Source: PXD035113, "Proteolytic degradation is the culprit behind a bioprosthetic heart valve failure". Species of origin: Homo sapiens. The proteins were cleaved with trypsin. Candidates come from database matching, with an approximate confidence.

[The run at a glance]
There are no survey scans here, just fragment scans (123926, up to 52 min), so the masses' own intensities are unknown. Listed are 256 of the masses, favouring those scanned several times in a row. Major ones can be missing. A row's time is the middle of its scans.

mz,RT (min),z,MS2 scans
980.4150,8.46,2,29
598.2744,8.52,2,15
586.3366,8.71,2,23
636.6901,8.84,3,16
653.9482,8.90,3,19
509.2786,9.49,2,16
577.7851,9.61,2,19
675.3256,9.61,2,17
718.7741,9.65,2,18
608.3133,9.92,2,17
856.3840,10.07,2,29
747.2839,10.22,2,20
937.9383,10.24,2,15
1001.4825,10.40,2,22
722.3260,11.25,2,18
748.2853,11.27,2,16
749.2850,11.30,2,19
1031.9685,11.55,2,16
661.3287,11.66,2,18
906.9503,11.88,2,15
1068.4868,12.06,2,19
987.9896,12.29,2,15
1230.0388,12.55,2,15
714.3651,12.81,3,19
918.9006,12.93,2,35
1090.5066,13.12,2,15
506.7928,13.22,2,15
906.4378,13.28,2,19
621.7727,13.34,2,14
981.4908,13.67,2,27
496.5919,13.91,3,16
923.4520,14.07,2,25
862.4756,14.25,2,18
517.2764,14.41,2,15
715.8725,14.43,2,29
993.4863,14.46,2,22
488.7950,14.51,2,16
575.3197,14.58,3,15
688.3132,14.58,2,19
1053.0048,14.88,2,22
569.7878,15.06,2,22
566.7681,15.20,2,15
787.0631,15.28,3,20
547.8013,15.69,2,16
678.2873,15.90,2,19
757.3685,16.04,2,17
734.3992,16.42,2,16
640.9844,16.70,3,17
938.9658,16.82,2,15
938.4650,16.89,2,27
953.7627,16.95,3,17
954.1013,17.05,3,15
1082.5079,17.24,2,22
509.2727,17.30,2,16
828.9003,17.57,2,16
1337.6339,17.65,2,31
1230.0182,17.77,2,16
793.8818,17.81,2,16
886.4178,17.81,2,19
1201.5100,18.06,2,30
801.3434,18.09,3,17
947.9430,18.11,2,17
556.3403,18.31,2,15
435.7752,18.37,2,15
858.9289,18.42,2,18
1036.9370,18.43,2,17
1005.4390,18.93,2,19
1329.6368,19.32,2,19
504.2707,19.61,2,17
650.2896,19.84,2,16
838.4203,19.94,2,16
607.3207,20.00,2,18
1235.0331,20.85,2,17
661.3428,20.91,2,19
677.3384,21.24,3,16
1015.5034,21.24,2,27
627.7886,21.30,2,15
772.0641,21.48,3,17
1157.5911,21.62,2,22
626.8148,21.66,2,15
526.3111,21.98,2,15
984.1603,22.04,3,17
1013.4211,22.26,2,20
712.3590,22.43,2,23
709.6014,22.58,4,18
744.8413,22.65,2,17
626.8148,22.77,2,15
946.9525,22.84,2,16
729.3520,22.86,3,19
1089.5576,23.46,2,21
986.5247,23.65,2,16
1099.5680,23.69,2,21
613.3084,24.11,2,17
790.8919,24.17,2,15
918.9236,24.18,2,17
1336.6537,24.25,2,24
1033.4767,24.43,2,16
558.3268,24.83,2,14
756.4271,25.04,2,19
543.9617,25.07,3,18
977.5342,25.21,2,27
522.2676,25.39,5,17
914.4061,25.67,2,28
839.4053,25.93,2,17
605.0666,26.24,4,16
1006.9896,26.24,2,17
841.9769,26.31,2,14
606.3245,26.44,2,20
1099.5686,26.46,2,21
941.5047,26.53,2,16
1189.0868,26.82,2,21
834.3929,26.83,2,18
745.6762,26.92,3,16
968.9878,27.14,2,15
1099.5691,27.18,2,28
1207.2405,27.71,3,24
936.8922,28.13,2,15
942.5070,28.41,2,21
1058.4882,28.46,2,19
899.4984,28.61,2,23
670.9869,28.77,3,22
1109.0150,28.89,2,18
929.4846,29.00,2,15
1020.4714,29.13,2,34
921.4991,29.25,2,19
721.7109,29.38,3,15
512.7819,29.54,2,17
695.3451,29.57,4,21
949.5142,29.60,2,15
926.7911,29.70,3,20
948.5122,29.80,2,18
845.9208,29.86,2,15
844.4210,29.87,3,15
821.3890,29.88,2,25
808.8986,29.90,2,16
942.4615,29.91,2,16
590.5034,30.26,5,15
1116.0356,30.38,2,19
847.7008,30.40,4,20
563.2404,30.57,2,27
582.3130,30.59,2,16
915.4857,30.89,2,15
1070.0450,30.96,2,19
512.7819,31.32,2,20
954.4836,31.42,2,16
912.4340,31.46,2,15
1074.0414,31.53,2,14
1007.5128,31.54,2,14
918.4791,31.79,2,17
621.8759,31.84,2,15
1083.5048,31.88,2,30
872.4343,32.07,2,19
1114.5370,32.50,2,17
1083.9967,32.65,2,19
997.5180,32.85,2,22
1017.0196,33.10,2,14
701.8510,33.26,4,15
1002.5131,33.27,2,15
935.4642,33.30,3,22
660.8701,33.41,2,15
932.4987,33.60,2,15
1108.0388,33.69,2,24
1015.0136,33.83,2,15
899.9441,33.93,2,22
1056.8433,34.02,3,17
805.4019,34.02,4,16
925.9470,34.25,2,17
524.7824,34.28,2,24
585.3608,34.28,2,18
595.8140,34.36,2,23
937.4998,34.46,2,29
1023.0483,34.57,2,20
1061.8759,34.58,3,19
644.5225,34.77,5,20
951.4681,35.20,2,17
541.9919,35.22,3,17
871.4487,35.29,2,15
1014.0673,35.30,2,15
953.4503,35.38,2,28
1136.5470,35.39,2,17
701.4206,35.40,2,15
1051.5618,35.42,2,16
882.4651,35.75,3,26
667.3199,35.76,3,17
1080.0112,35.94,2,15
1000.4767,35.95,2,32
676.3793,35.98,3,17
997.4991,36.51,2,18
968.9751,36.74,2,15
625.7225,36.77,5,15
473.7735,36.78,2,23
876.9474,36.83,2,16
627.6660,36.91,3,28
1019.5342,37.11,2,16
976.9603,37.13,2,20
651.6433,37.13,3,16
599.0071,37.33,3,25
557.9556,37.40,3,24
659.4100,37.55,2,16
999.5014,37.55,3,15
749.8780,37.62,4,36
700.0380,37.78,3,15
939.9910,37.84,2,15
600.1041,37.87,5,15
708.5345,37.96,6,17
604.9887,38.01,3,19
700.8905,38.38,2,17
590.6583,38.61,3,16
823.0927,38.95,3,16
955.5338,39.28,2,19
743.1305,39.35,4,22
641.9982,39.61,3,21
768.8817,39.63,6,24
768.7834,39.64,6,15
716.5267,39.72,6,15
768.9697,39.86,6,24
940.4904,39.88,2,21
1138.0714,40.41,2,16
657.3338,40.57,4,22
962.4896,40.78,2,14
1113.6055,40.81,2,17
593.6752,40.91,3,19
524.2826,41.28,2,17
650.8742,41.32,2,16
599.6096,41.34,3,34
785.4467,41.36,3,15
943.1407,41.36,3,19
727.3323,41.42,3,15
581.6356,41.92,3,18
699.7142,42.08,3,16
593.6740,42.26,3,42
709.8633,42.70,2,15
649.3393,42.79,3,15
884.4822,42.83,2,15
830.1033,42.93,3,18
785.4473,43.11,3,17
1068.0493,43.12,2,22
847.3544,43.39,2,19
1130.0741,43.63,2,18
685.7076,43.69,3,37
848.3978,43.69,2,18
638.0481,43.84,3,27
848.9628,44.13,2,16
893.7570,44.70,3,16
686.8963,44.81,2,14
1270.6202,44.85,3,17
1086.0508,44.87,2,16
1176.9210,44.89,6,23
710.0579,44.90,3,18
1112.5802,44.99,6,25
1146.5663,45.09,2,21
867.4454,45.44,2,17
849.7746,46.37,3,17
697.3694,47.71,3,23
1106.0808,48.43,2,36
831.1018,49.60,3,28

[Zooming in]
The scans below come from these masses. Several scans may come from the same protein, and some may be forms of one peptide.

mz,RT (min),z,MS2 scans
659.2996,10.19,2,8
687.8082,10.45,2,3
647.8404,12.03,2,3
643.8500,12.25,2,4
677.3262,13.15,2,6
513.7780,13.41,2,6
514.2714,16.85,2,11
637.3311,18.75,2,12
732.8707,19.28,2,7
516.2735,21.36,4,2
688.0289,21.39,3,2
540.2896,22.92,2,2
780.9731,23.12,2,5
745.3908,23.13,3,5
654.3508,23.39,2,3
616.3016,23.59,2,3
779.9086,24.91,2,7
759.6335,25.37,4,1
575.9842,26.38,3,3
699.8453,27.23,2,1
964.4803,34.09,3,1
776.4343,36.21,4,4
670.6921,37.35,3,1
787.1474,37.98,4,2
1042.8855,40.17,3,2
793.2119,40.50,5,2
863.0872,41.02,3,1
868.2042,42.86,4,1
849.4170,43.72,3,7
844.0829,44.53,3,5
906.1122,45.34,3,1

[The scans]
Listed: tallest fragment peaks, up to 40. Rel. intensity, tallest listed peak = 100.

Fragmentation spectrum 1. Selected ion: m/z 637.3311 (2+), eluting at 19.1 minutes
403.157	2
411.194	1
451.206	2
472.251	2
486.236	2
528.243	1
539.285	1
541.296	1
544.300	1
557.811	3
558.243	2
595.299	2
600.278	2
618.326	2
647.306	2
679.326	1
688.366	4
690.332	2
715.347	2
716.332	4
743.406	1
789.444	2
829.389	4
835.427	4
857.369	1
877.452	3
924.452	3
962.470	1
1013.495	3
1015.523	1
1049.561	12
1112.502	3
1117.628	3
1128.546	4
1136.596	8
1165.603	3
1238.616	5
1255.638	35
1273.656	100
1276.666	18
Matched peaks:
688.366  y6
835.427  y7 +F
1049.561  y9 +TI
1136.596  y10 +S
715.347  b6
829.389  b7 +N
1013.495  b9 +LA
924.452  b8-H2O
1273.656  precursor
Peptide candidates: {"HSTIFENLANK": 0.99}
Protein: Serotransferrin (TF, P02787)

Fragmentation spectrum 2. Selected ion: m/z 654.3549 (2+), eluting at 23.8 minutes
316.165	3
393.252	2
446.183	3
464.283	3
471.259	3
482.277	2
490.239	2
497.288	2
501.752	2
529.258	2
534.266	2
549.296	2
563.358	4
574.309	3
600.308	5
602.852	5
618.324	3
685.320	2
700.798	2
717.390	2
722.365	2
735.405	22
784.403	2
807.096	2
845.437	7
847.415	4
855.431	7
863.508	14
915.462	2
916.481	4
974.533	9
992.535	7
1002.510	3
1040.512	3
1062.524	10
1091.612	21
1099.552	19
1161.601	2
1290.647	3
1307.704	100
Matched peaks:
393.252  y3 +FVK
464.283  y4 +A
563.358  y5 +V
735.405  y7 +GD
863.508  y8 +K
992.535  y9 +E
1091.612  y10 +V
602.852  y11(2+) +L
316.165  b3 +CLV
915.462  b9
1062.524  b10 +F
1161.601  b11 +V
717.390  y7-H2O
974.533  y9-H2O
1307.704  precursor
Peptide candidates: {"CLVEKGDVAFVK": 0.99}
Protein: Serotransferrin (TF, P02787)

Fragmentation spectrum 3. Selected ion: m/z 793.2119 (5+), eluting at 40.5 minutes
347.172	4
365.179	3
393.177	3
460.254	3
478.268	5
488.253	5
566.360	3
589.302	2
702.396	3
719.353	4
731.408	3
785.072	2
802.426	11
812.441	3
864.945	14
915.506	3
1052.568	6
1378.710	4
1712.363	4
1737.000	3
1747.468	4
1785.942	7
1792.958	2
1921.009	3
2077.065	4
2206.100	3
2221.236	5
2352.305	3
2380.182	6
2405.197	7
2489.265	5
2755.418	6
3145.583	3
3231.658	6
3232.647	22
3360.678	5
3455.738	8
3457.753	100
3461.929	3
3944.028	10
Matched peaks:
802.426  y6
915.506  y7 +L
1052.568  y8 +H
1792.958  y14
2489.265  y20
2755.418  y22 +HE
3231.658  y26
393.177  b4
488.253  b5-H2O
Peptide candidates: {"AGTYLPQSYLIHEHMVITDRIENIDHLGFFIYR": 0.90}
Protein: Integral membrane protein 2B (ITM2B, Q9Y287)

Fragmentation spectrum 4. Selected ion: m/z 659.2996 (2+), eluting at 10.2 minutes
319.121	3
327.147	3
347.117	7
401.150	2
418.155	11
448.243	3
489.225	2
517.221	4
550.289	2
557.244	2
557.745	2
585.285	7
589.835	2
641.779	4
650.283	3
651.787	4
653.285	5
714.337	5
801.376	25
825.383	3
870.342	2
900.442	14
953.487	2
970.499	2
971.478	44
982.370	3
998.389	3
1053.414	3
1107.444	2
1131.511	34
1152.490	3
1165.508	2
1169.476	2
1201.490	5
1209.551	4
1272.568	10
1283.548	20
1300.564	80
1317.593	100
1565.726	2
Matched peaks:
448.243  y4
714.337  y6 +EH
801.376  y7 +S
900.442  y8 +V
971.478  y9 +A
1131.511  y10 +C[+57.0215]
347.117  b2 +WC[+57.0215]
418.155  b3 +A
517.221  b4 +V
870.342  b7 +SEH
557.244  y10-H2O(2+)
557.745  y10-NH3(2+)
319.121  a2
489.225  a4
650.283  precursor-H2O(2+)
1317.593  precursor
Peptide candidates: {"WC[+57.0215]AVSEHEATK": 0.99}
Protein: Serotransferrin (TF, P02787)

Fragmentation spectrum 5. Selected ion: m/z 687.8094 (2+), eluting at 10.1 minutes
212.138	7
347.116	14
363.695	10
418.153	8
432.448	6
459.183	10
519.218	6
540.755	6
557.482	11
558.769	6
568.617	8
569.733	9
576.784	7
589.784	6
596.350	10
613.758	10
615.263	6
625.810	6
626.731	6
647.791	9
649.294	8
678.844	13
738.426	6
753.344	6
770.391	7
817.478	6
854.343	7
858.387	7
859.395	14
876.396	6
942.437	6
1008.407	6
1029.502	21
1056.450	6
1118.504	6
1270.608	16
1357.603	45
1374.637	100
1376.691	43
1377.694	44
Matched peaks:
858.387  y7
347.116  b2 +WC[+57.0215]
418.153  b3 +A
753.344  y6-H2O
Peptide candidates: {"WC[+57.0215]AVSEH[+57.0215]EATK": 0.20, "WC[+57.0215]AVSE[+57.0215]HEATK": 0.10, "WC[+57.0215]AVSEHE[+57.0215]ATK": 0.05}
Protein: Serotransferrin (TF, P02787), if the peptide is right

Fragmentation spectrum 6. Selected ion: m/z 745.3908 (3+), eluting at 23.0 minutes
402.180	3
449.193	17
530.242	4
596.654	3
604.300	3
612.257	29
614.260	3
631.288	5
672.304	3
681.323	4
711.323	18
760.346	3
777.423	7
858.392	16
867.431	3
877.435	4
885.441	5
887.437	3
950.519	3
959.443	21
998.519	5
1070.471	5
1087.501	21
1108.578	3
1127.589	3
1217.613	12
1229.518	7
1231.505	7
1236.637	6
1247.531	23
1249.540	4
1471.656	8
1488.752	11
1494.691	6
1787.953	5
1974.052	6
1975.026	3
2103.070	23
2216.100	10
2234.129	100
Matched peaks:
681.323  y6
950.519  y8 +LR
1108.578  y10 +AS
1236.637  y11 +Q
885.441  b8
998.519  b9 +L
777.423  b14(2+)
1787.953  b16 +PH
1974.052  b18 +AD
2103.070  b19 +E
867.431  b8-H2O
Peptide candidates: {"VLRENADSLQASLRPHADEL": 0.90}
Protein: Apolipoprotein A-IV (APOA4, P06727)

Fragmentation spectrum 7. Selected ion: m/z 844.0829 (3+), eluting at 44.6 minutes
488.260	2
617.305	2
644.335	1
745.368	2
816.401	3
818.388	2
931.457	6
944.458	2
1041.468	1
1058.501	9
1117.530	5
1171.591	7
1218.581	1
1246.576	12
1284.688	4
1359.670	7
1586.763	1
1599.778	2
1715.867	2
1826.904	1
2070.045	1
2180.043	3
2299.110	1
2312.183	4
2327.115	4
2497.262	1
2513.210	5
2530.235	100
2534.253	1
Matched peaks:
488.260  y4
617.305  y5 +E
745.368  y6 +Q
816.401  y7 +A
944.458  y8 +Q
1058.501  y9 +N
1171.591  y10 +L
1284.688  y11 +L
1599.778  y13 +WE
2070.045  y17
2312.183  y20 +GGK
931.457  b9
1117.530  b10 +W
1246.576  b11 +E
1359.670  b12 +L
1586.763  b14 +LN
2180.043  b19
2327.115  b20 +F
1041.468  y9-NH3
1218.581  a11
2299.110  a20
2530.235  precursor
Peptide candidates: {"SMGGKEDLIWELLNQAQEHFGK": 0.99}
Protein: Serotransferrin (TF, P02787)

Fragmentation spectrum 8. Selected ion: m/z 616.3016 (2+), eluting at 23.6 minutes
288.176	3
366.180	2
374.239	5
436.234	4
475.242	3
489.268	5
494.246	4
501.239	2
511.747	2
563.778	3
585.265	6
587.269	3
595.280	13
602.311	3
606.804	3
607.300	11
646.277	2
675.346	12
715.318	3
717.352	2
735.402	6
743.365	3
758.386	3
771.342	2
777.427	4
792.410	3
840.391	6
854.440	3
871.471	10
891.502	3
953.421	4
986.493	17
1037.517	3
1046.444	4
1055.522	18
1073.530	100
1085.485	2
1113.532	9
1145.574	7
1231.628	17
Matched peaks:
374.239  y3 +NLK
489.268  y4 +D
675.346  y5 +W
758.386  y6 +T[-18.0106]
871.471  y7 +L
436.234  y7(2+)
986.493  y8 +D
1073.530  y9 +S
1085.485  b10
854.440  y7-NH3
1055.522  y9-H2O
563.778  y10-H2O(2+)
607.300  precursor-H2O(2+)
Peptide candidates: {"SASDLT[-18.0106]WDNLK": 0.90}
Protein: Serotransferrin (TF, P02787)

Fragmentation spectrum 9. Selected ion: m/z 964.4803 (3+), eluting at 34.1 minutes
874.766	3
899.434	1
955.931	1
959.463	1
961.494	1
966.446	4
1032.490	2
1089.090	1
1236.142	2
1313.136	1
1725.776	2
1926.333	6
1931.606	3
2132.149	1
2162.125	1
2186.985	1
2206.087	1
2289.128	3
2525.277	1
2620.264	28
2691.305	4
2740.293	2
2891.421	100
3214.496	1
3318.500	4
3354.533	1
Matched peaks:
2289.128  y19
2620.264  y22 +PYA
2691.305  y23 +A
2891.421  precursor
Peptide candidates: {"SLAPYAQDTQEKLN[+0.9840]HQLEGLTFQMK": 0.20, "SLAPYAQ[+0.9840]DTQEKLNHQLEGLTFQMK": 0.05, "SLAPYAQDTQEKLNHQ[+0.9840]LEGLTFQMK": 0.05, "SLAPYAQDTQ[+0.9840]EKLNHQLEGLTFQMK": 0.05}
Protein: Apolipoprotein A-IV (APOA4, P06727), if the peptide is right

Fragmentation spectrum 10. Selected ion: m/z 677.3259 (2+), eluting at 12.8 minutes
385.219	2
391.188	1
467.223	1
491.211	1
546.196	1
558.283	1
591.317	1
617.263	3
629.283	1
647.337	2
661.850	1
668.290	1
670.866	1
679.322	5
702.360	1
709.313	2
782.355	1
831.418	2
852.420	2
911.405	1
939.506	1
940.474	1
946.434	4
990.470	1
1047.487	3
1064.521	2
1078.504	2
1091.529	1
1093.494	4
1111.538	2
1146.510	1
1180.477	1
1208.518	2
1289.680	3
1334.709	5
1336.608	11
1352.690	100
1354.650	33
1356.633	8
Matched peaks:
709.313  y6
385.219  b3 +RVE
702.360  b6 +PYG
946.434  b8 +EN[+0.9840]
1093.494  b9 +F
Peptide candidates: {"RVEPYGEN[+0.9840]FNK": 0.75}
Protein: Apolipoprotein A-IV (APOA4, P06727), if the peptide is right

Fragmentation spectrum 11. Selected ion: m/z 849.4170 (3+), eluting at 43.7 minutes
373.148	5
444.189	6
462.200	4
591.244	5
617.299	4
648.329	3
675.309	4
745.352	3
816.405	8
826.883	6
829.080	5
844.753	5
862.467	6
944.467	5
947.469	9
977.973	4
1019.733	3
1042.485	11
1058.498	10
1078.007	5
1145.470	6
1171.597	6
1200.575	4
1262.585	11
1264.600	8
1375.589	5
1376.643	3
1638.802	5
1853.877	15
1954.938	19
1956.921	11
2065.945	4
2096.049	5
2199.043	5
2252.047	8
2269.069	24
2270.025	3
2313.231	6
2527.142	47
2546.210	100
Compared with scan 7, this peptide measures about 16.00 Da heavier. Recurring here: scan 7's y5, y6, y7, y8, y9 and y10. Moved by the same mass: that scan's b9 to 947.469, b11 to 1262.585.
Matched peaks:
617.299  y5
745.352  y6 +Q
816.405  y7 +A
944.467  y8 +Q
1058.498  y9 +N
1171.597  y10 +L
947.469  b9
1262.585  b11 +WE
1200.575  b21(2+)
Peptide candidates: {"SM[+15.9949]GGKEDLIWELLNQAQEHFGK": 0.90}
Protein: Serotransferrin (TF, P02787)

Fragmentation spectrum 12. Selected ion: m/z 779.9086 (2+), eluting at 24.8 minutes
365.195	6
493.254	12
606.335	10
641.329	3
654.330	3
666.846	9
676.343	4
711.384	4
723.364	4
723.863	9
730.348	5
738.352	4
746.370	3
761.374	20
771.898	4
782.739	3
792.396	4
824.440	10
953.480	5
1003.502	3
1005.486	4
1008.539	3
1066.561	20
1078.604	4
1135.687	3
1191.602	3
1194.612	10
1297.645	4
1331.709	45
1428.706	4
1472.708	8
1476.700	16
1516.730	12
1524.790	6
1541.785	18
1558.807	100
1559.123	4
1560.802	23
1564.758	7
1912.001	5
Matched peaks:
654.330  y5
824.440  y7 +GL
953.480  y8 +E
1066.561  y9 +L
1194.612  y10 +Q
723.364  y12(2+) +NH
365.195  b3 +LNH
493.254  b4 +Q
606.335  b5 +L
792.396  b7 +EG
641.329  b11(2+)
1428.706  y12-NH3
1558.807  precursor
Peptide candidates: {"LNHQLEGLTFQMK": 0.99}
Protein: Apolipoprotein A-IV (APOA4, P06727)

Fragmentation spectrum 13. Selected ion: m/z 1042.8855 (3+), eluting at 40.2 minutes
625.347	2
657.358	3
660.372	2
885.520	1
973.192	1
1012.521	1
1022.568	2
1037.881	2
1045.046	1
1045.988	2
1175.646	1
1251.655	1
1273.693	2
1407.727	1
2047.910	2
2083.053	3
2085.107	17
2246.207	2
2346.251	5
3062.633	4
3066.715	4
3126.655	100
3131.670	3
Matched peaks:
660.372  y6
885.520  y8 +PK
1273.693  y12
1251.655  y24(2+)
625.347  b5
1012.521  b19(2+)
3126.655  precursor
Peptide candidates: {"LFNHLSAVSESIQALGWVAM[+15.9949]APKPGPYVK": 0.60}
Protein: Adenylyl cyclase-associated protein 1 (CAP1, Q01518), if the peptide is right

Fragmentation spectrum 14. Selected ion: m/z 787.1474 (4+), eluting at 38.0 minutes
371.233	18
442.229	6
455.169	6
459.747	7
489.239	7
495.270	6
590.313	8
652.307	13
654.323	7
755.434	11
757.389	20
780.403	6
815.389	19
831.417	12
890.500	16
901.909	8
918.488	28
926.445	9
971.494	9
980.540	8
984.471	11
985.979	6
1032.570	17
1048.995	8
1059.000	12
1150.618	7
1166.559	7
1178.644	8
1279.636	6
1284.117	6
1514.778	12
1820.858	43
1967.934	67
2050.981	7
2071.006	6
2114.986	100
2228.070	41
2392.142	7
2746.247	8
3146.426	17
Matched peaks:
489.239  y4
652.307  y5 +Y
1166.559  y9
1279.636  y10 +I
757.389  y12(2+) +PH
1820.858  y14 +C[+57.0215]F
1967.934  y15 +F
984.471  y15(2+)
2114.986  y16 +F
2228.070  y17 +I
371.233  b3 +LKE
755.434  b7
918.488  b8 +Y
459.747  b8(2+)
1178.644  b10 +IF
901.909  y14-H2O(2+)
1048.995  y16-H2O(2+)
890.500  a8
495.270  internal FPHI
Peptide candidates: {"LKEPISSYIFFC[+57.0215]FPHIHTIYYGEQR": 0.90}
Protein: Osteomodulin (OMD, Q99983)

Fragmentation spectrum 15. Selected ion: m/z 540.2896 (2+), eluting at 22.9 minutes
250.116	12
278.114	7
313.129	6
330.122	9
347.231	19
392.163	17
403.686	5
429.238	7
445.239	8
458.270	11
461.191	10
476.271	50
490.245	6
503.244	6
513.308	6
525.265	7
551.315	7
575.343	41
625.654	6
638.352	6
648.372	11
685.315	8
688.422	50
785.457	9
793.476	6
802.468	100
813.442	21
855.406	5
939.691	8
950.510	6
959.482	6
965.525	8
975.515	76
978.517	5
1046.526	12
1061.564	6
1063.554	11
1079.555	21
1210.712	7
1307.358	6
Matched peaks:
347.231  y3 +SLK
476.271  y4 +E
575.343  y5 +V
688.422  y6 +L
802.468  y7 +N
965.525  y8 +Y
278.114  b2 +NY
392.163  b3 +N
458.270  y4-H2O
250.116  a2
429.238  internal LVES
Peptide candidates: {"NYNLVESLK": 0.99}
Protein: Heparin cofactor 2 (SERPIND1, P05546)

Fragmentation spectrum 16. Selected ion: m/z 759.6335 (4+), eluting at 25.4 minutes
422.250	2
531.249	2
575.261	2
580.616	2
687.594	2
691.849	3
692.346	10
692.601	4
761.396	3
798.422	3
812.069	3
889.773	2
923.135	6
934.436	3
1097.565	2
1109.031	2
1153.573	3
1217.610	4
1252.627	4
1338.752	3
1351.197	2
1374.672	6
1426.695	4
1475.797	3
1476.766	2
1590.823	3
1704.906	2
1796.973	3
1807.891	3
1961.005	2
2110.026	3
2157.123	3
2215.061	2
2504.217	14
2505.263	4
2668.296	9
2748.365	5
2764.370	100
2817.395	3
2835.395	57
Matched peaks:
422.250  y3 +M[+15.9949]KK
798.422  y6 +TFQ
1097.565  y9 +EGL
1475.797  y12 +HQL
1590.823  y13 +N[+0.9840]
1961.005  y16 +EKL
2504.217  y21
1252.627  y21(2+)
889.773  y22(3+) +Y
2764.370  y23 +P
691.849  y23(4+)
2835.395  y24 +A
2817.395  y24-H2O
1807.891  b16-H2O
Peptide candidates: {"SLAPYAQDTQEKLN[+0.9840]HQLEGLTFQM[+15.9949]KK": 0.40, "SLAPYAQDTQEKLNHQ[+0.9840]LEGLTFQM[+15.9949]KK": 0.35, "SLAPYAQ[+0.9840]DTQEKLNHQLEGLTFQM[+15.9949]KK": 0.05, "SLAPYAQDTQ[+0.9840]EKLNHQLEGLTFQM[+15.9949]KK": 0.05}
Protein: Apolipoprotein A-IV (APOA4, P06727)

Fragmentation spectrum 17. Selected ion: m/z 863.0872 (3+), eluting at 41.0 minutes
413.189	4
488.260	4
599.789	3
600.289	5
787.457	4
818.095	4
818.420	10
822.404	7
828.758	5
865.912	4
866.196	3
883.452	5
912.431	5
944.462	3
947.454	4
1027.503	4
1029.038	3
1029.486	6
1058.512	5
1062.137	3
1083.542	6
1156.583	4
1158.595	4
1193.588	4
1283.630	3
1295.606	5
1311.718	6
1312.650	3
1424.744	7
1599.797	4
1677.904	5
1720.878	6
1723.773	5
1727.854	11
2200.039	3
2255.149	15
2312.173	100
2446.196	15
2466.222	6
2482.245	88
Matched peaks:
488.260  y4
944.462  y8
1058.512  y9 +N
1599.797  y13
2255.149  y19
2312.173  y20 +G
1156.583  y20(2+)
822.404  b14(2+)
600.289  y5-NH3
Peptide candidates: {"[+57.0215]-SMGGKEDLIWELLNQAQEHFGK": 0.25, "SM[+57.0215]GGKEDLIWELLNQAQEHFGK": 0.05}
Protein: Serotransferrin (TF, P02787), if the peptide is right

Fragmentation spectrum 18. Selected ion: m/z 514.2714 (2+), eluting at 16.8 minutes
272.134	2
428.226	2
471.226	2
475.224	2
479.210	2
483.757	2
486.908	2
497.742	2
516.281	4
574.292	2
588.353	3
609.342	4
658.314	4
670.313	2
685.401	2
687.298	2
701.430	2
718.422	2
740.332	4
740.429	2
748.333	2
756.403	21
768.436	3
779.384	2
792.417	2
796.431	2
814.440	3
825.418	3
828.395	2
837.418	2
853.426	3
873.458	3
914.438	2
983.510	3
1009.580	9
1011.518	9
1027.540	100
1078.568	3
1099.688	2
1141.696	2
Matched peaks:
609.342  y5
756.403  y6 +F
272.134  b2 +RN[+0.9840]
740.332  b6
853.426  b7 +L
Peptide candidates: {"RN[+0.9840]FGYTLR": 0.55}
Protein: Heparin cofactor 2 (SERPIND1, P05546), if the peptide is right

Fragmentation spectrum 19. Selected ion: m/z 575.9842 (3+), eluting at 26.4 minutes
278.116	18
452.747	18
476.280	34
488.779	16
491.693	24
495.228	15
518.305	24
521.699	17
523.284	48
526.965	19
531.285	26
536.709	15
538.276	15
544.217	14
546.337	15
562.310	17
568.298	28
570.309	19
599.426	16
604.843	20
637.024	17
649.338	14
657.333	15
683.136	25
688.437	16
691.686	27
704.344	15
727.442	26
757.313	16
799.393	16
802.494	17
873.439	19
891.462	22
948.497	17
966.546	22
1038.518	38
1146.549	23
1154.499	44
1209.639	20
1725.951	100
Matched peaks: nothing assigned
Peptide candidates: no confident match

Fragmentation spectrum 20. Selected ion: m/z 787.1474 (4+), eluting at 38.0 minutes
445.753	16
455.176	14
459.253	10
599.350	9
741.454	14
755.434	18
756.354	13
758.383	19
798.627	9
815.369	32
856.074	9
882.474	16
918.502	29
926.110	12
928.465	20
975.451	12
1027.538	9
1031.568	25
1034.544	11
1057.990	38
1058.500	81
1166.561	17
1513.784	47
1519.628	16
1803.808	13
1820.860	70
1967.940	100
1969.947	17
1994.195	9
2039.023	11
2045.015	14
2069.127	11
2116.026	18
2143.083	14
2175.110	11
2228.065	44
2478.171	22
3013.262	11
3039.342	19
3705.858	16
The same precursor as scan 14 and at about the same time. Recurring here: scan 14's b7, b8, y9, y14, y15 and y17.
Matched peaks:
815.369  y6
928.465  y7 +I
1166.561  y9 +HT
1513.784  y12 +PHI
1820.860  y14 +C[+57.0215]F
1967.940  y15 +F
1057.990  y16(2+) +F
2228.065  y17 +I
2478.171  y19 +SY
755.434  b7
918.502  b8 +Y
1031.568  b9 +I
1803.808  y14-NH3
975.451  y15-H2O(2+)
455.176  internal FFC[+57.0215]
1058.500  y16(2+) isotope
Peptide candidates: {"LKEPISSYIFFC[+57.0215]FPHIHTIYYGEQR": 0.90}
Protein: Osteomodulin (OMD, Q99983)

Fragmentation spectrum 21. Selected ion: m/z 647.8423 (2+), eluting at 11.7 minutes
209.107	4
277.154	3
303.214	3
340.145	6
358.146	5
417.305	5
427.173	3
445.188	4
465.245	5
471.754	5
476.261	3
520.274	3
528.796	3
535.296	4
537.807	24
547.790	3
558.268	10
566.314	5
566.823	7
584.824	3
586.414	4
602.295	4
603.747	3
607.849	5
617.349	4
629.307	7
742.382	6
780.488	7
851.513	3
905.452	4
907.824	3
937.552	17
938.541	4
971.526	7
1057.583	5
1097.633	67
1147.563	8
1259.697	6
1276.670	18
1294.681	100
Matched peaks:
937.552  y8
537.807  y9(2+) +H
566.314  y10(2+) +G
358.146  b3 +YGH
445.188  b4 +S
558.268  b5 +L
629.307  b6 +A
742.382  b7 +L
905.452  b8 +Y
535.296  y4-H2O
1057.583  y9-NH3
528.796  y9-H2O(2+)
340.145  b3-H2O
427.173  b4-H2O
1294.681  precursor
Peptide candidates: {"YGHSLALYKDK": 0.99}
Protein: Attractin (ATRN, O75882)

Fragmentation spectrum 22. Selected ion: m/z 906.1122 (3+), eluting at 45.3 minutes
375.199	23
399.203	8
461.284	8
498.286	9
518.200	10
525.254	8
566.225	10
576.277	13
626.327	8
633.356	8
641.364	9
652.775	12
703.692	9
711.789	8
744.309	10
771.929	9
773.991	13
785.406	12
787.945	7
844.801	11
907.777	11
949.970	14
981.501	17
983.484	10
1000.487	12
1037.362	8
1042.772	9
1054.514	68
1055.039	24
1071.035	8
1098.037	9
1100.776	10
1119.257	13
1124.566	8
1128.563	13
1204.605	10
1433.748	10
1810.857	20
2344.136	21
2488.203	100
Matched peaks:
399.203  y3 +HSR
1810.857  y17
1054.514  y20(2+) +PLS
1098.037  y21(2+) +S
375.199  b3 +NIF
Peptide candidates: {"NIFFSPLSISAAYAM[+15.9949]LSLGAC[+57.0215]SHSR": 0.60}
Protein: Kallistatin (SERPINA4, P29622), if the peptide is right

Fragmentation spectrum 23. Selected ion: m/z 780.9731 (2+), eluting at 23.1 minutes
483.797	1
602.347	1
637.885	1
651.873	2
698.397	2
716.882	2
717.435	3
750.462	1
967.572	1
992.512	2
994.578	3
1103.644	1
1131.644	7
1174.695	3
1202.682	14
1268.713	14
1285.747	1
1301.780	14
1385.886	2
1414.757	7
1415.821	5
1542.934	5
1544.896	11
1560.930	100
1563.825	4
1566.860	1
Matched peaks:
967.572  y9
750.462  b7
994.578  b9 +PF
1131.644  b10 +H
1202.682  b11 +A
1103.644  a10
1560.930  precursor
Peptide candidates: {"QVRPIVGPFHAVLK": 0.90}
Protein: Fibulin-1 (FBLN1, P23142)

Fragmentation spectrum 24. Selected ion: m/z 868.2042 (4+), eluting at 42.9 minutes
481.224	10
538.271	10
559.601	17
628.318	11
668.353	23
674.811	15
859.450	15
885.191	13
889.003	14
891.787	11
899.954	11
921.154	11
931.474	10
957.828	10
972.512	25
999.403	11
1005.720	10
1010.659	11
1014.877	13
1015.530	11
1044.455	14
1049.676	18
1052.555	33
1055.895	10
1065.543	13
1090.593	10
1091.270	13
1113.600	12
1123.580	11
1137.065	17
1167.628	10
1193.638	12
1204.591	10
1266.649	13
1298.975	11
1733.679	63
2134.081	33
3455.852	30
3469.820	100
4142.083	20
Matched peaks:
668.353  y6
1266.649  y11
1052.555  y29(3+)
899.954  y16-H2O(2+)
Peptide candidates: {"NSILQGSVHTGFSLLVQGHVEELWGLATHPSR": 0.60}
Protein: Echinoderm microtubule-associated protein-like 2 (EML2, O95834), if the peptide is right

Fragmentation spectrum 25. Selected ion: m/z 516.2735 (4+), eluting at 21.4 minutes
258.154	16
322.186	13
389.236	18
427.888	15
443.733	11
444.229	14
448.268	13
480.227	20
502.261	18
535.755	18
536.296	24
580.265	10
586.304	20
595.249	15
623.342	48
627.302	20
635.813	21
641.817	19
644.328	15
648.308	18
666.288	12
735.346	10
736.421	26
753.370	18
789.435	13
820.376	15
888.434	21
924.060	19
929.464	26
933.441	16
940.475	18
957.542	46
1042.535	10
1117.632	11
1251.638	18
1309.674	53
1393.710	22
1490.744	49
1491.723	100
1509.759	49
Matched peaks:
389.236  y3 +LEK
623.342  y5 +SF
736.421  y6 +L
444.229  y12(3+)
789.435  b8
502.261  b10(2+) +DV
1042.535  y9-NH3
322.186  b6-H2O(2+)
443.733  b9-H2O(2+)
586.304  b12-H2O(2+)
1509.759  b15-NH3
Peptide candidates: {"QKLGPHAGDVEGHLSFLEK": 0.90}
Protein: Apolipoprotein A-IV (APOA4, P06727)

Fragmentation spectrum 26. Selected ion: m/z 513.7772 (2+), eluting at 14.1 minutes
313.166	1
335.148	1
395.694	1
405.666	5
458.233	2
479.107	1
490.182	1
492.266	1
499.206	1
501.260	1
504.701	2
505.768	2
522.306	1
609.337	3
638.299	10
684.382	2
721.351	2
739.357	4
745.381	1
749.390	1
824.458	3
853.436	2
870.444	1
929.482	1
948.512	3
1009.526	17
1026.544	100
Matched peaks:
609.337  y5
870.444  y7 +NF
638.299  b5
739.357  b6 +T
853.436  y7-NH3
721.351  b6-H2O
1026.544  precursor
Peptide candidates: {"RNFGYTLR": 0.90}
Protein: Heparin cofactor 2 (SERPIND1, P05546)

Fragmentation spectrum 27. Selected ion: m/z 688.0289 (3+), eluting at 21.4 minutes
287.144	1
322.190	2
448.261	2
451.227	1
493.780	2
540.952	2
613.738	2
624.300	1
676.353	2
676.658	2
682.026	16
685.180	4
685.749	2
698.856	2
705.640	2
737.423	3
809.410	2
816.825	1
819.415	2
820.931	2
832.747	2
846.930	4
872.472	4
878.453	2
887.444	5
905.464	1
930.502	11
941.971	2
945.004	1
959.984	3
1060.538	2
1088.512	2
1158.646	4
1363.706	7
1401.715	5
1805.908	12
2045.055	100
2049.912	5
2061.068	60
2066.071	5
Matched peaks:
930.502  y8
1401.715  y13
846.930  y16(2+) +GPH
1805.908  y17 +L
809.410  y15-H2O(2+)
322.190  b6-H2O(2+)
887.444  b9-NH3
682.026  precursor-H2O(3+)
Peptide candidates: {"QKLGPHAGDVEGHLSFLEK": 0.60}
Protein: Apolipoprotein A-IV (APOA4, P06727), if the peptide is right

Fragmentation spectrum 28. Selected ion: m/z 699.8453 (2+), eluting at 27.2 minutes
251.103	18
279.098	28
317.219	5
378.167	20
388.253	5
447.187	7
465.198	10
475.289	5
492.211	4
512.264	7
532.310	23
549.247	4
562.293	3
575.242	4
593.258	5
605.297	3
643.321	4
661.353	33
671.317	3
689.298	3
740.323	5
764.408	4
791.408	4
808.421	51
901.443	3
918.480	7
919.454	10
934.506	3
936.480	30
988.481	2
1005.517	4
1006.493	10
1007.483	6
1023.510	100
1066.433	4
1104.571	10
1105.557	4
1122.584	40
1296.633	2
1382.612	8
Matched peaks:
317.219  y3 +LGK
388.253  y4 +A
475.289  y5 +S
279.098  b2 +DY
378.167  b3 +V
251.103  a2
Peptide candidates: {"DYVAQFEASALGK": 0.55}
Protein: Apolipoprotein A-I (APOA1, P15497, Bos taurus), a common contaminant, if the peptide is right

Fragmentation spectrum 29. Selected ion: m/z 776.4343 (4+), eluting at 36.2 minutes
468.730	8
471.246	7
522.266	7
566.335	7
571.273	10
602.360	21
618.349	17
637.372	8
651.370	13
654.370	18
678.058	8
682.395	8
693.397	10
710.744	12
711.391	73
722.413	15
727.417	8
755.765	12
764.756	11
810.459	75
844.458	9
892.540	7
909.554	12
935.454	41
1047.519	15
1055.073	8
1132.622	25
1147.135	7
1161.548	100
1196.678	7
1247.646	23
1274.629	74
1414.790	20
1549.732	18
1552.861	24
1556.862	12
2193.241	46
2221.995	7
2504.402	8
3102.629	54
Matched peaks:
654.370  y6
711.391  y7 +G
810.459  y8 +V
1055.073  y19(2+)
566.335  b10(2+)
1147.135  b20(2+)
1196.678  b21(2+) +V
Peptide candidates: {"QVRPIVGPFHAVLKLEMN[+0.9840]YVVGGVVSHR": 0.25, "QVRPIVGPFHAVLKLEMNYVVGGVVSHR as its M+1 isotope": 0.20}
Protein: Fibulin-1 (FBLN1, P23142), if the peptide is right

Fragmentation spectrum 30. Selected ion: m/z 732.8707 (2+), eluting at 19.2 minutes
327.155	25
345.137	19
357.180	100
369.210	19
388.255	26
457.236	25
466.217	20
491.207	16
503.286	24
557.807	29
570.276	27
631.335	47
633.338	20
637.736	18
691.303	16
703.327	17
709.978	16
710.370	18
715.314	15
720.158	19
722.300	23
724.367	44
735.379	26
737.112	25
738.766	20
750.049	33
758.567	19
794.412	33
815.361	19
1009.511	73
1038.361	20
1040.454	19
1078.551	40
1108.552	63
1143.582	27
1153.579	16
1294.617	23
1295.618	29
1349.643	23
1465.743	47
Matched peaks:
388.255  y3 +LQK
503.286  y4 +D
631.335  y6 +AG
794.412  y7 +Y
1009.511  y9 +NT
1108.552  y10 +V
1294.617  y12 +GE
357.180  b3 +[+57.0215]-LGE
724.367  precursor-NH3(2+)
1295.618  y12 isotope
Peptide candidates: {"[+57.0215]-LGEVNTYAGDLQK": 0.70}
Protein: Apolipoprotein A-IV (APOA4, P06727), if the peptide is right

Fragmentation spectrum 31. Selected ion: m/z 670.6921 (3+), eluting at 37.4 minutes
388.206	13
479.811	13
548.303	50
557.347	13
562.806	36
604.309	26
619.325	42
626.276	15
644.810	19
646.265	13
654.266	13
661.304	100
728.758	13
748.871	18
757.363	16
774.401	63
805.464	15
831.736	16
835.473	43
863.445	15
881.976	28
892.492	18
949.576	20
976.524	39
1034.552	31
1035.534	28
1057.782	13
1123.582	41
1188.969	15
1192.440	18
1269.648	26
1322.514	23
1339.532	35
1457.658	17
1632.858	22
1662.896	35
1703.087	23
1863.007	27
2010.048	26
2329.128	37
Matched peaks:
661.304  y4
774.401  y5 +I
1034.552  y7 +FL
1662.896  y12
1863.007  y14 +TV
619.325  b5
863.445  b7 +PF
976.524  b8 +L
1123.582  b9 +F
757.363  y5-NH3
Peptide candidates: {"FTVDRPFLFLIYEH[+57.0215]R": 0.45, "FTVDRPFLFLIYE[+57.0215]HR": 0.25}
Protein: Heparin cofactor 2 (SERPIND1, P05546), if the peptide is right

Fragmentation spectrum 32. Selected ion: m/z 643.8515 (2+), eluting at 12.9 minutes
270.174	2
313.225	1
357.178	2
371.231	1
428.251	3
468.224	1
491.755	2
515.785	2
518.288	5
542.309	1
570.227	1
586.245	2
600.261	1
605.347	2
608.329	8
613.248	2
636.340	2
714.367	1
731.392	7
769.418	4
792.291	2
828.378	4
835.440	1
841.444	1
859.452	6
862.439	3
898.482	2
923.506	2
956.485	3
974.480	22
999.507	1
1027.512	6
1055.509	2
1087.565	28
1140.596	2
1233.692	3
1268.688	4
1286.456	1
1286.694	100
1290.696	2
Matched peaks:
518.288  y4
731.392  y6 +NV
859.452  y7 +Q
974.480  y8 +D
1087.565  y9 +I
608.329  y10(2+) +K
313.225  b3 +AKI
428.251  b4 +D
769.418  b7 +QNV
1027.512  b9 +EE
1140.596  b10 +L
371.231  y3-H2O
714.367  y6-NH3
841.444  y7-H2O
956.485  y8-H2O
999.507  a9
1286.694  precursor
357.178  internal IDQ
Peptide candidates: {"AKIDQNVEELK": 0.99}
Protein: Apolipoprotein A-IV (APOA4, P06727)

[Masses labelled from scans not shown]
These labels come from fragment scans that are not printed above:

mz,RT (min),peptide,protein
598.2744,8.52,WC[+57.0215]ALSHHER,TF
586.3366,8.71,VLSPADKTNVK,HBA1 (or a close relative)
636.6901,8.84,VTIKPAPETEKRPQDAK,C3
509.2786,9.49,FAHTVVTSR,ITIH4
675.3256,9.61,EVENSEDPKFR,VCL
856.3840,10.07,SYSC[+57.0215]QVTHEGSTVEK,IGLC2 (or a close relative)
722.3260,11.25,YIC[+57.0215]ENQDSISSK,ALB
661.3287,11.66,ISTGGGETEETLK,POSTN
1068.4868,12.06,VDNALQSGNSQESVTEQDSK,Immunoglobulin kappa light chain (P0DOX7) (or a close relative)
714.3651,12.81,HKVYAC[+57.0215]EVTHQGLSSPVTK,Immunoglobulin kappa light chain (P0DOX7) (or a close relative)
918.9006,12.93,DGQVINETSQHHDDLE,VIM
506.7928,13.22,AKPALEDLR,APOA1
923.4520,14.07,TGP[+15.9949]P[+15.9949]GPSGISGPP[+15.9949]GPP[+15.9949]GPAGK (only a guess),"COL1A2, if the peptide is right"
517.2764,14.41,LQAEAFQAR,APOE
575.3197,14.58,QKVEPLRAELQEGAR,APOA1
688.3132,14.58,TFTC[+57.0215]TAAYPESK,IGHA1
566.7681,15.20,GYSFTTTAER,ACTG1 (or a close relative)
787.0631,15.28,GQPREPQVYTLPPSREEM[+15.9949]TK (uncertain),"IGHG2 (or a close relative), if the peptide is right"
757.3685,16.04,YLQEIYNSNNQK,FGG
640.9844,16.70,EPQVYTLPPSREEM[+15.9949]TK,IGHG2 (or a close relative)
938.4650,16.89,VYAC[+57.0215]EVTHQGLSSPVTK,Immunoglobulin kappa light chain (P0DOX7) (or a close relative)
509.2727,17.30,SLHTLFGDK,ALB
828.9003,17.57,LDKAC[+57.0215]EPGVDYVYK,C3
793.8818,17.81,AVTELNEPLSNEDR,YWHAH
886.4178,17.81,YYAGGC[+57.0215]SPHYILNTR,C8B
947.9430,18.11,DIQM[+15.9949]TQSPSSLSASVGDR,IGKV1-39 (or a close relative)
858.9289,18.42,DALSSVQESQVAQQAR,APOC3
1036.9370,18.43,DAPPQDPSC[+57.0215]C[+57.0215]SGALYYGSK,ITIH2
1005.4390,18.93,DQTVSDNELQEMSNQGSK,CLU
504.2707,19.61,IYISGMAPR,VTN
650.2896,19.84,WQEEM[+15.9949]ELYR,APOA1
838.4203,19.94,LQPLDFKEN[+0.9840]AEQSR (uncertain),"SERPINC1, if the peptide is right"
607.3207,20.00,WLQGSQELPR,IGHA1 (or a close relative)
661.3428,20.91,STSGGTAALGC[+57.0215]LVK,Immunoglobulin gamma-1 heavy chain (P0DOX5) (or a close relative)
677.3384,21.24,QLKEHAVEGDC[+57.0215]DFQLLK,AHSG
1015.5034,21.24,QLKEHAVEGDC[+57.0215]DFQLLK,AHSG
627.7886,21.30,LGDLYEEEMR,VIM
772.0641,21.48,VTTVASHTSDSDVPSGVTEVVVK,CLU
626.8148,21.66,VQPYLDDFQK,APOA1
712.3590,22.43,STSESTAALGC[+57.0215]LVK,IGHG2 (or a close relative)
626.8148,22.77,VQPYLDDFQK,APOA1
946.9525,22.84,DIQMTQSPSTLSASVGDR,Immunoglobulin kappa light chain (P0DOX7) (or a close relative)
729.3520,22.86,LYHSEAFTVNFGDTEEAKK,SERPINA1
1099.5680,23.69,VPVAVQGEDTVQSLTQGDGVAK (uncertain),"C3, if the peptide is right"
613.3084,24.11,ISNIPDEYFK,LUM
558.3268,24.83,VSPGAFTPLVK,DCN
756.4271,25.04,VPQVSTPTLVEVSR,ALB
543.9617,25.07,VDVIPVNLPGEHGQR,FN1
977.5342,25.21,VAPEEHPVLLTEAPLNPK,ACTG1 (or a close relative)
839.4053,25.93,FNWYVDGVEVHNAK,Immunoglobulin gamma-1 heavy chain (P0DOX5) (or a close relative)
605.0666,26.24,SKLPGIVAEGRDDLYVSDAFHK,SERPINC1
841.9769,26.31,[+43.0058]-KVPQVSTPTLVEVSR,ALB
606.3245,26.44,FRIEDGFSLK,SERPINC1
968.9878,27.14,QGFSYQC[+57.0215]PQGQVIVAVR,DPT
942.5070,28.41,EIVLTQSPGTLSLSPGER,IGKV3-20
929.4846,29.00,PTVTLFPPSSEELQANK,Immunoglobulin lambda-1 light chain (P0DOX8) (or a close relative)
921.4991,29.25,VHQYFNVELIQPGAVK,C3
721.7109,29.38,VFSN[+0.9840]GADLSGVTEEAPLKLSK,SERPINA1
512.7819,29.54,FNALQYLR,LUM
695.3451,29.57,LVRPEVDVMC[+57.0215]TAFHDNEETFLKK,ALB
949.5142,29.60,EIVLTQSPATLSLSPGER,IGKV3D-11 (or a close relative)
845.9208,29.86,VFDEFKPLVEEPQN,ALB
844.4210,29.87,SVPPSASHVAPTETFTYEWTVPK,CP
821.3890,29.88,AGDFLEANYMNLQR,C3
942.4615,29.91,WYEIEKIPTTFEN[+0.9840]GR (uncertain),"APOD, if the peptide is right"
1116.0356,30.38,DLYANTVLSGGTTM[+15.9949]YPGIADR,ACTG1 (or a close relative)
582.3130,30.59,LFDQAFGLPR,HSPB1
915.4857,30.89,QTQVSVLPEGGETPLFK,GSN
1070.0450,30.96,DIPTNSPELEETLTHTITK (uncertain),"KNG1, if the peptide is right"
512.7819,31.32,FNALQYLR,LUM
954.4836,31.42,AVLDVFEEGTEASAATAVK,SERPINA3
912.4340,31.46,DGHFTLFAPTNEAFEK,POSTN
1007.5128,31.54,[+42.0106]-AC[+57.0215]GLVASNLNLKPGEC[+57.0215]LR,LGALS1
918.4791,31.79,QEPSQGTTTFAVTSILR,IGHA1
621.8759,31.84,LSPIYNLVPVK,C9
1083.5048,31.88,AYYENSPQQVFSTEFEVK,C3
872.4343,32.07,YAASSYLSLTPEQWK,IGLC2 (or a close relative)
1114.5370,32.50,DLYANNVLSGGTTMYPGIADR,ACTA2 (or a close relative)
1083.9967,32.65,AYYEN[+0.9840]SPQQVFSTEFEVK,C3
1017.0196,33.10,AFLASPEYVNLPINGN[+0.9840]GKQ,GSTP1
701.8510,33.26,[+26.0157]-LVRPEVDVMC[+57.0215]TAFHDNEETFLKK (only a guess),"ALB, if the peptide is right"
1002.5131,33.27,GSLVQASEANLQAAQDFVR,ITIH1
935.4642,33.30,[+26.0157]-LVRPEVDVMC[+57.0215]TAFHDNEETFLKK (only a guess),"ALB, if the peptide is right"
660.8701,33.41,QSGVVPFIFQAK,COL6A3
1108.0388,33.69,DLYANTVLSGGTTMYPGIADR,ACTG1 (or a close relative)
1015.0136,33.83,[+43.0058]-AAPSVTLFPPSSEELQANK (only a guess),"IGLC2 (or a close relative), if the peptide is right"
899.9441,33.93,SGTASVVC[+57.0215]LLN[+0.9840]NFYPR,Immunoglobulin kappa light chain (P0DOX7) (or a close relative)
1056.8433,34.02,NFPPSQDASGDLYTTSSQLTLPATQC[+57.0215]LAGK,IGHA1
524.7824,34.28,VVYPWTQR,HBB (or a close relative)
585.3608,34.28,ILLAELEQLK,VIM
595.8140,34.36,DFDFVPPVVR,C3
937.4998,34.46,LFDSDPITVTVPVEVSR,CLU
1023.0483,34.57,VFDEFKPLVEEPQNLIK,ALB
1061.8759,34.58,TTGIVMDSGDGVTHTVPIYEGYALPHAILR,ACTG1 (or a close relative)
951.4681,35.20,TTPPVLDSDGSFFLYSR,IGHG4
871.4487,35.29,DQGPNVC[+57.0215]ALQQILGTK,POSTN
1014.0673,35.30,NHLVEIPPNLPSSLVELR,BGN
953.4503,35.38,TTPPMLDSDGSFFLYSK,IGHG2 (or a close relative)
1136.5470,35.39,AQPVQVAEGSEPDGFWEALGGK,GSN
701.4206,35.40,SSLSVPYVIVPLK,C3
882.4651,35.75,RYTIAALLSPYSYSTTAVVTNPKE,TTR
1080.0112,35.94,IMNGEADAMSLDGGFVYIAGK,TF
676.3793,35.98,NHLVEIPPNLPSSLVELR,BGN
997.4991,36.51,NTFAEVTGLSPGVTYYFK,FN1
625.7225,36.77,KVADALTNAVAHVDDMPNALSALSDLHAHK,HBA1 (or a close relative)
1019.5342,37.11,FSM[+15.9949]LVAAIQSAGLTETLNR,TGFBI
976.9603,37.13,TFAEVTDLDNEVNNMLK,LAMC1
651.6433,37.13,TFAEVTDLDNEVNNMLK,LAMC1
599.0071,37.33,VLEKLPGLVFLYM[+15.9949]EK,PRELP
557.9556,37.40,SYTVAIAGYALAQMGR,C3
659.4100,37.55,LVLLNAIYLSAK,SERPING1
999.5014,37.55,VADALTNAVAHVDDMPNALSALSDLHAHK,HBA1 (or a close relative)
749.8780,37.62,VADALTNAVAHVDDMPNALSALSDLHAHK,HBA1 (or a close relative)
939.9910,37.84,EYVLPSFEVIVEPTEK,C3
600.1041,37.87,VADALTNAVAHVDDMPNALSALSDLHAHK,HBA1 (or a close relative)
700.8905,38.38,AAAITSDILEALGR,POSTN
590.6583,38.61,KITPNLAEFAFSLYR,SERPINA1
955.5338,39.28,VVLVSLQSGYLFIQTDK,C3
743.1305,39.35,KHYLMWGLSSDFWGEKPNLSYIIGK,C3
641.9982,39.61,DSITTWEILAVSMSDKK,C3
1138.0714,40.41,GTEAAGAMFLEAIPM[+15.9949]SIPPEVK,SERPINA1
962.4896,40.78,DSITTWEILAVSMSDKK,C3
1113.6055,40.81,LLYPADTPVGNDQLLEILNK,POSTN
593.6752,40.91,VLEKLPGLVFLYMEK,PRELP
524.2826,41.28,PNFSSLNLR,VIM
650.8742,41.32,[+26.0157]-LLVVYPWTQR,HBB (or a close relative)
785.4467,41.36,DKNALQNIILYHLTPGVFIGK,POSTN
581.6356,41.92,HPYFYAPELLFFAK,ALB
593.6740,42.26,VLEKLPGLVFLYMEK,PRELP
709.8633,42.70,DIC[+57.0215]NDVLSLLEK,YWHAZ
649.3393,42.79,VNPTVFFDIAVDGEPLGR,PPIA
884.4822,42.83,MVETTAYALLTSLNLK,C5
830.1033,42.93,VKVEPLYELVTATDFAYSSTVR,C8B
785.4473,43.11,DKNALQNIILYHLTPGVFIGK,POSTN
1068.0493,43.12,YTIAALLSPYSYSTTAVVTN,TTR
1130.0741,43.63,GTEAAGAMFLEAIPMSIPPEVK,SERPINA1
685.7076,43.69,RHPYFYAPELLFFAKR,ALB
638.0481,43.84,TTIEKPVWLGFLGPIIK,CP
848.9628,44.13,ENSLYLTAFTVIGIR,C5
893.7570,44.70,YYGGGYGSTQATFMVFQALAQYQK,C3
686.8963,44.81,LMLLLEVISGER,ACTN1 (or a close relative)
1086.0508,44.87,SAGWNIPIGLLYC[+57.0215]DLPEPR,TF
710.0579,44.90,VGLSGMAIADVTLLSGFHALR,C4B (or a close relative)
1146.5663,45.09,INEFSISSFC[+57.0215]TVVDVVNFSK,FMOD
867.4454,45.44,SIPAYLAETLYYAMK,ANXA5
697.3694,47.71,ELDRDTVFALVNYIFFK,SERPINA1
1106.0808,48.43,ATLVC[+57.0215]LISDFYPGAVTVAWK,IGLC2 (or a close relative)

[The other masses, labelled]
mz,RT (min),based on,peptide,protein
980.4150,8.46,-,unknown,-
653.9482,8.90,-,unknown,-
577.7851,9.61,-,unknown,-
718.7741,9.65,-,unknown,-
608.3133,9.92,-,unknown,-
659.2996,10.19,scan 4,WC[+57.0215]AVSEHEATK,TF
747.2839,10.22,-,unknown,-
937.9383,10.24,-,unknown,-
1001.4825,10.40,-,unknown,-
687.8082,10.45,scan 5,WC[+57.0215]AVSEH[+57.0215]EATK (only a guess),"TF, if the peptide is right"
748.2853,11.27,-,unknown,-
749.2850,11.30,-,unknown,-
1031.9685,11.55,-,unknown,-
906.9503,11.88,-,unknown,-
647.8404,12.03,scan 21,YGHSLALYKDK,ATRN
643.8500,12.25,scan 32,AKIDQNVEELK,APOA4
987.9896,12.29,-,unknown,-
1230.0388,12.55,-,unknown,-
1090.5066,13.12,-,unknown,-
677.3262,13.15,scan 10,RVEPYGEN[+0.9840]FNK (uncertain),"APOA4, if the peptide is right"
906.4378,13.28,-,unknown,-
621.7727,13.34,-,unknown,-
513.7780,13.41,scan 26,RNFGYTLR,SERPIND1
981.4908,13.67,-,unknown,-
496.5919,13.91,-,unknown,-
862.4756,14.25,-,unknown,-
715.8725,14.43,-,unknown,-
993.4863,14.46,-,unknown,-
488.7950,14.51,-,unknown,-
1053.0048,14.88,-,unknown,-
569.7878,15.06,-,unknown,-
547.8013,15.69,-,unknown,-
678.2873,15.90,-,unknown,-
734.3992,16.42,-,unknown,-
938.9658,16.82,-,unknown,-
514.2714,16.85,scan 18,RN[+0.9840]FGYTLR (uncertain),"SERPIND1, if the peptide is right"
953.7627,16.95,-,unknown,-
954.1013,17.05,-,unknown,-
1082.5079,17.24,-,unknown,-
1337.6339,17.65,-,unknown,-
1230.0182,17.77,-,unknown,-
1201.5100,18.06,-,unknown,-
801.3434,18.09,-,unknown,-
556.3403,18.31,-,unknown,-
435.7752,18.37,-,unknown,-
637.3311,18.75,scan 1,HSTIFENLANK,TF
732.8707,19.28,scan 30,[+57.0215]-LGEVNTYAGDLQK (uncertain),"APOA4, if the peptide is right"
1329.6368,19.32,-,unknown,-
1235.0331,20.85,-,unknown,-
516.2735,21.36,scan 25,QKLGPHAGDVEGHLSFLEK,APOA4
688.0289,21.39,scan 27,QKLGPHAGDVEGHLSFLEK (uncertain),"APOA4, if the peptide is right"
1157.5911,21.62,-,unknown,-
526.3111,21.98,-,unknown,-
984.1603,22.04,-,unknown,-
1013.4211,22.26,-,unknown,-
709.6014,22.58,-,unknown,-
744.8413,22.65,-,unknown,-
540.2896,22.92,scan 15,NYNLVESLK,SERPIND1
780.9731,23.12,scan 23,QVRPIVGPFHAVLK,FBLN1
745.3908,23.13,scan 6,VLRENADSLQASLRPHADEL,APOA4
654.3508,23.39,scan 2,CLVEKGDVAFVK,TF
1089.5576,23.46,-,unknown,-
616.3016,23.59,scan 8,SASDLT[-18.0106]WDNLK,TF
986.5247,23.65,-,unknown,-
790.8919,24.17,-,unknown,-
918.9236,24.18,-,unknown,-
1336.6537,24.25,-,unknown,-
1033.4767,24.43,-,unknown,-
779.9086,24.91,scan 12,LNHQLEGLTFQMK,APOA4
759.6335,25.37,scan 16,SLAPYAQDTQEKLN[+0.9840]HQLEGLTFQM[+15.9949]KK (site uncertain),APOA4
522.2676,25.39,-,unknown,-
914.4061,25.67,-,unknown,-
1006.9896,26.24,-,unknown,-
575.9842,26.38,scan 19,unknown,-
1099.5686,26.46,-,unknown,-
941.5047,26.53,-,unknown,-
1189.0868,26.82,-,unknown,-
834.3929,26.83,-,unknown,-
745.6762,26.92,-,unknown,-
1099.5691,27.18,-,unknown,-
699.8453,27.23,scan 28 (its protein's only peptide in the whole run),DYVAQFEASALGK (uncertain),"APOA1 of Bos taurus, a contaminant, if the peptide is right (rests on one peptide)"
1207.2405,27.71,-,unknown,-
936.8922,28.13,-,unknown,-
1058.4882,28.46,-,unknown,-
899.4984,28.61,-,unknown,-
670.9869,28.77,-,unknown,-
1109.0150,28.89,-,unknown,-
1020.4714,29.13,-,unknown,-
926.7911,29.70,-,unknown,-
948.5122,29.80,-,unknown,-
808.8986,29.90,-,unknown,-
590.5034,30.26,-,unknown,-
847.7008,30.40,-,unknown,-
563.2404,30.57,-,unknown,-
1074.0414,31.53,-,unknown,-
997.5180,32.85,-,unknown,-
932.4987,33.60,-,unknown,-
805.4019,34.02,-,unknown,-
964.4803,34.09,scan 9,SLAPYAQDTQEKLN[+0.9840]HQLEGLTFQMK (only a guess),"APOA4, if the peptide is right"
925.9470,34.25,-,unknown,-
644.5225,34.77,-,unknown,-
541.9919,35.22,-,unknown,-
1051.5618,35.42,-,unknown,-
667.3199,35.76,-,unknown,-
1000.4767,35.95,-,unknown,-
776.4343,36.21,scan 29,QVRPIVGPFHAVLKLEMN[+0.9840]YVVGGVVSHR (only a guess),"FBLN1, if the peptide is right"
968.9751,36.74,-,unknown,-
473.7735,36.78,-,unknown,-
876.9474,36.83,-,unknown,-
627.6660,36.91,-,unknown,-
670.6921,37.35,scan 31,FTVDRPFLFLIYEH[+57.0215]R (only a guess),"SERPIND1, if the peptide is right"
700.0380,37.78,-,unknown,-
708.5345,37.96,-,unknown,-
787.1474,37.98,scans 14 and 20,LKEPISSYIFFC[+57.0215]FPHIHTIYYGEQR,OMD
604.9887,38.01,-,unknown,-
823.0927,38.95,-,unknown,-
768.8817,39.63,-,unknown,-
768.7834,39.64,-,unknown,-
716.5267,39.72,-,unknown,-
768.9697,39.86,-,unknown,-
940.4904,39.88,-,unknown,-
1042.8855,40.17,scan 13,LFNHLSAVSESIQALGWVAM[+15.9949]APKPGPYVK (uncertain),"CAP1, if the peptide is right"
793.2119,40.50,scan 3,AGTYLPQSYLIHEHMVITDRIENIDHLGFFIYR,ITM2B
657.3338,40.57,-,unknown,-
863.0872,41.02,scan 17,[+57.0215]-SMGGKEDLIWELLNQAQEHFGK (only a guess),"TF, if the peptide is right"
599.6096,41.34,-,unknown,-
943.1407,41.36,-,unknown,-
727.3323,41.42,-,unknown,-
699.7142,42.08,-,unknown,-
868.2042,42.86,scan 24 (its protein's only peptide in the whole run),NSILQGSVHTGFSLLVQGHVEELWGLATHPSR (uncertain),"EML2, if the peptide is right (rests on one peptide)"
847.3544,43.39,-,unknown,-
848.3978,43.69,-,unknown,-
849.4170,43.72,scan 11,SM[+15.9949]GGKEDLIWELLNQAQEHFGK,TF
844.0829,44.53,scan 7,SMGGKEDLIWELLNQAQEHFGK,TF
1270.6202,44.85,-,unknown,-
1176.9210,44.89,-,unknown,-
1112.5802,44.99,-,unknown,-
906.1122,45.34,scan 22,NIFFSPLSISAAYAM[+15.9949]LSLGAC[+57.0215]SHSR (uncertain),"SERPINA4, if the peptide is right"
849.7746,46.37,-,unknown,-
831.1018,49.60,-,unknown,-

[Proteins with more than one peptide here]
- Scans 1, 2, 4, 7, 8 and 11: 5 peptides of Serotransferrin (TF, P02787). These scans cover residues 27-37, 226-236, 274-295, 454-464 and 542-553 of its 698 residues. Scans 5 and 17 may belong here too.
- Scans 6, 12, 16, 25 and 32: 5 peptides of Apolipoprotein A-IV (APOA4, P06727). These scans cover residues 167-186, 188-198, 222-247 and 327-345 of its 396 residues. Scans 9, 10, 27 and 30 may belong here too.
- Scans 15 and 26: 2 peptides of Heparin cofactor 2 (SERPIND1, P05546). These scans cover residues 212-219 and 402-410 of its 499 residues. Scans 18 and 31 may belong here too.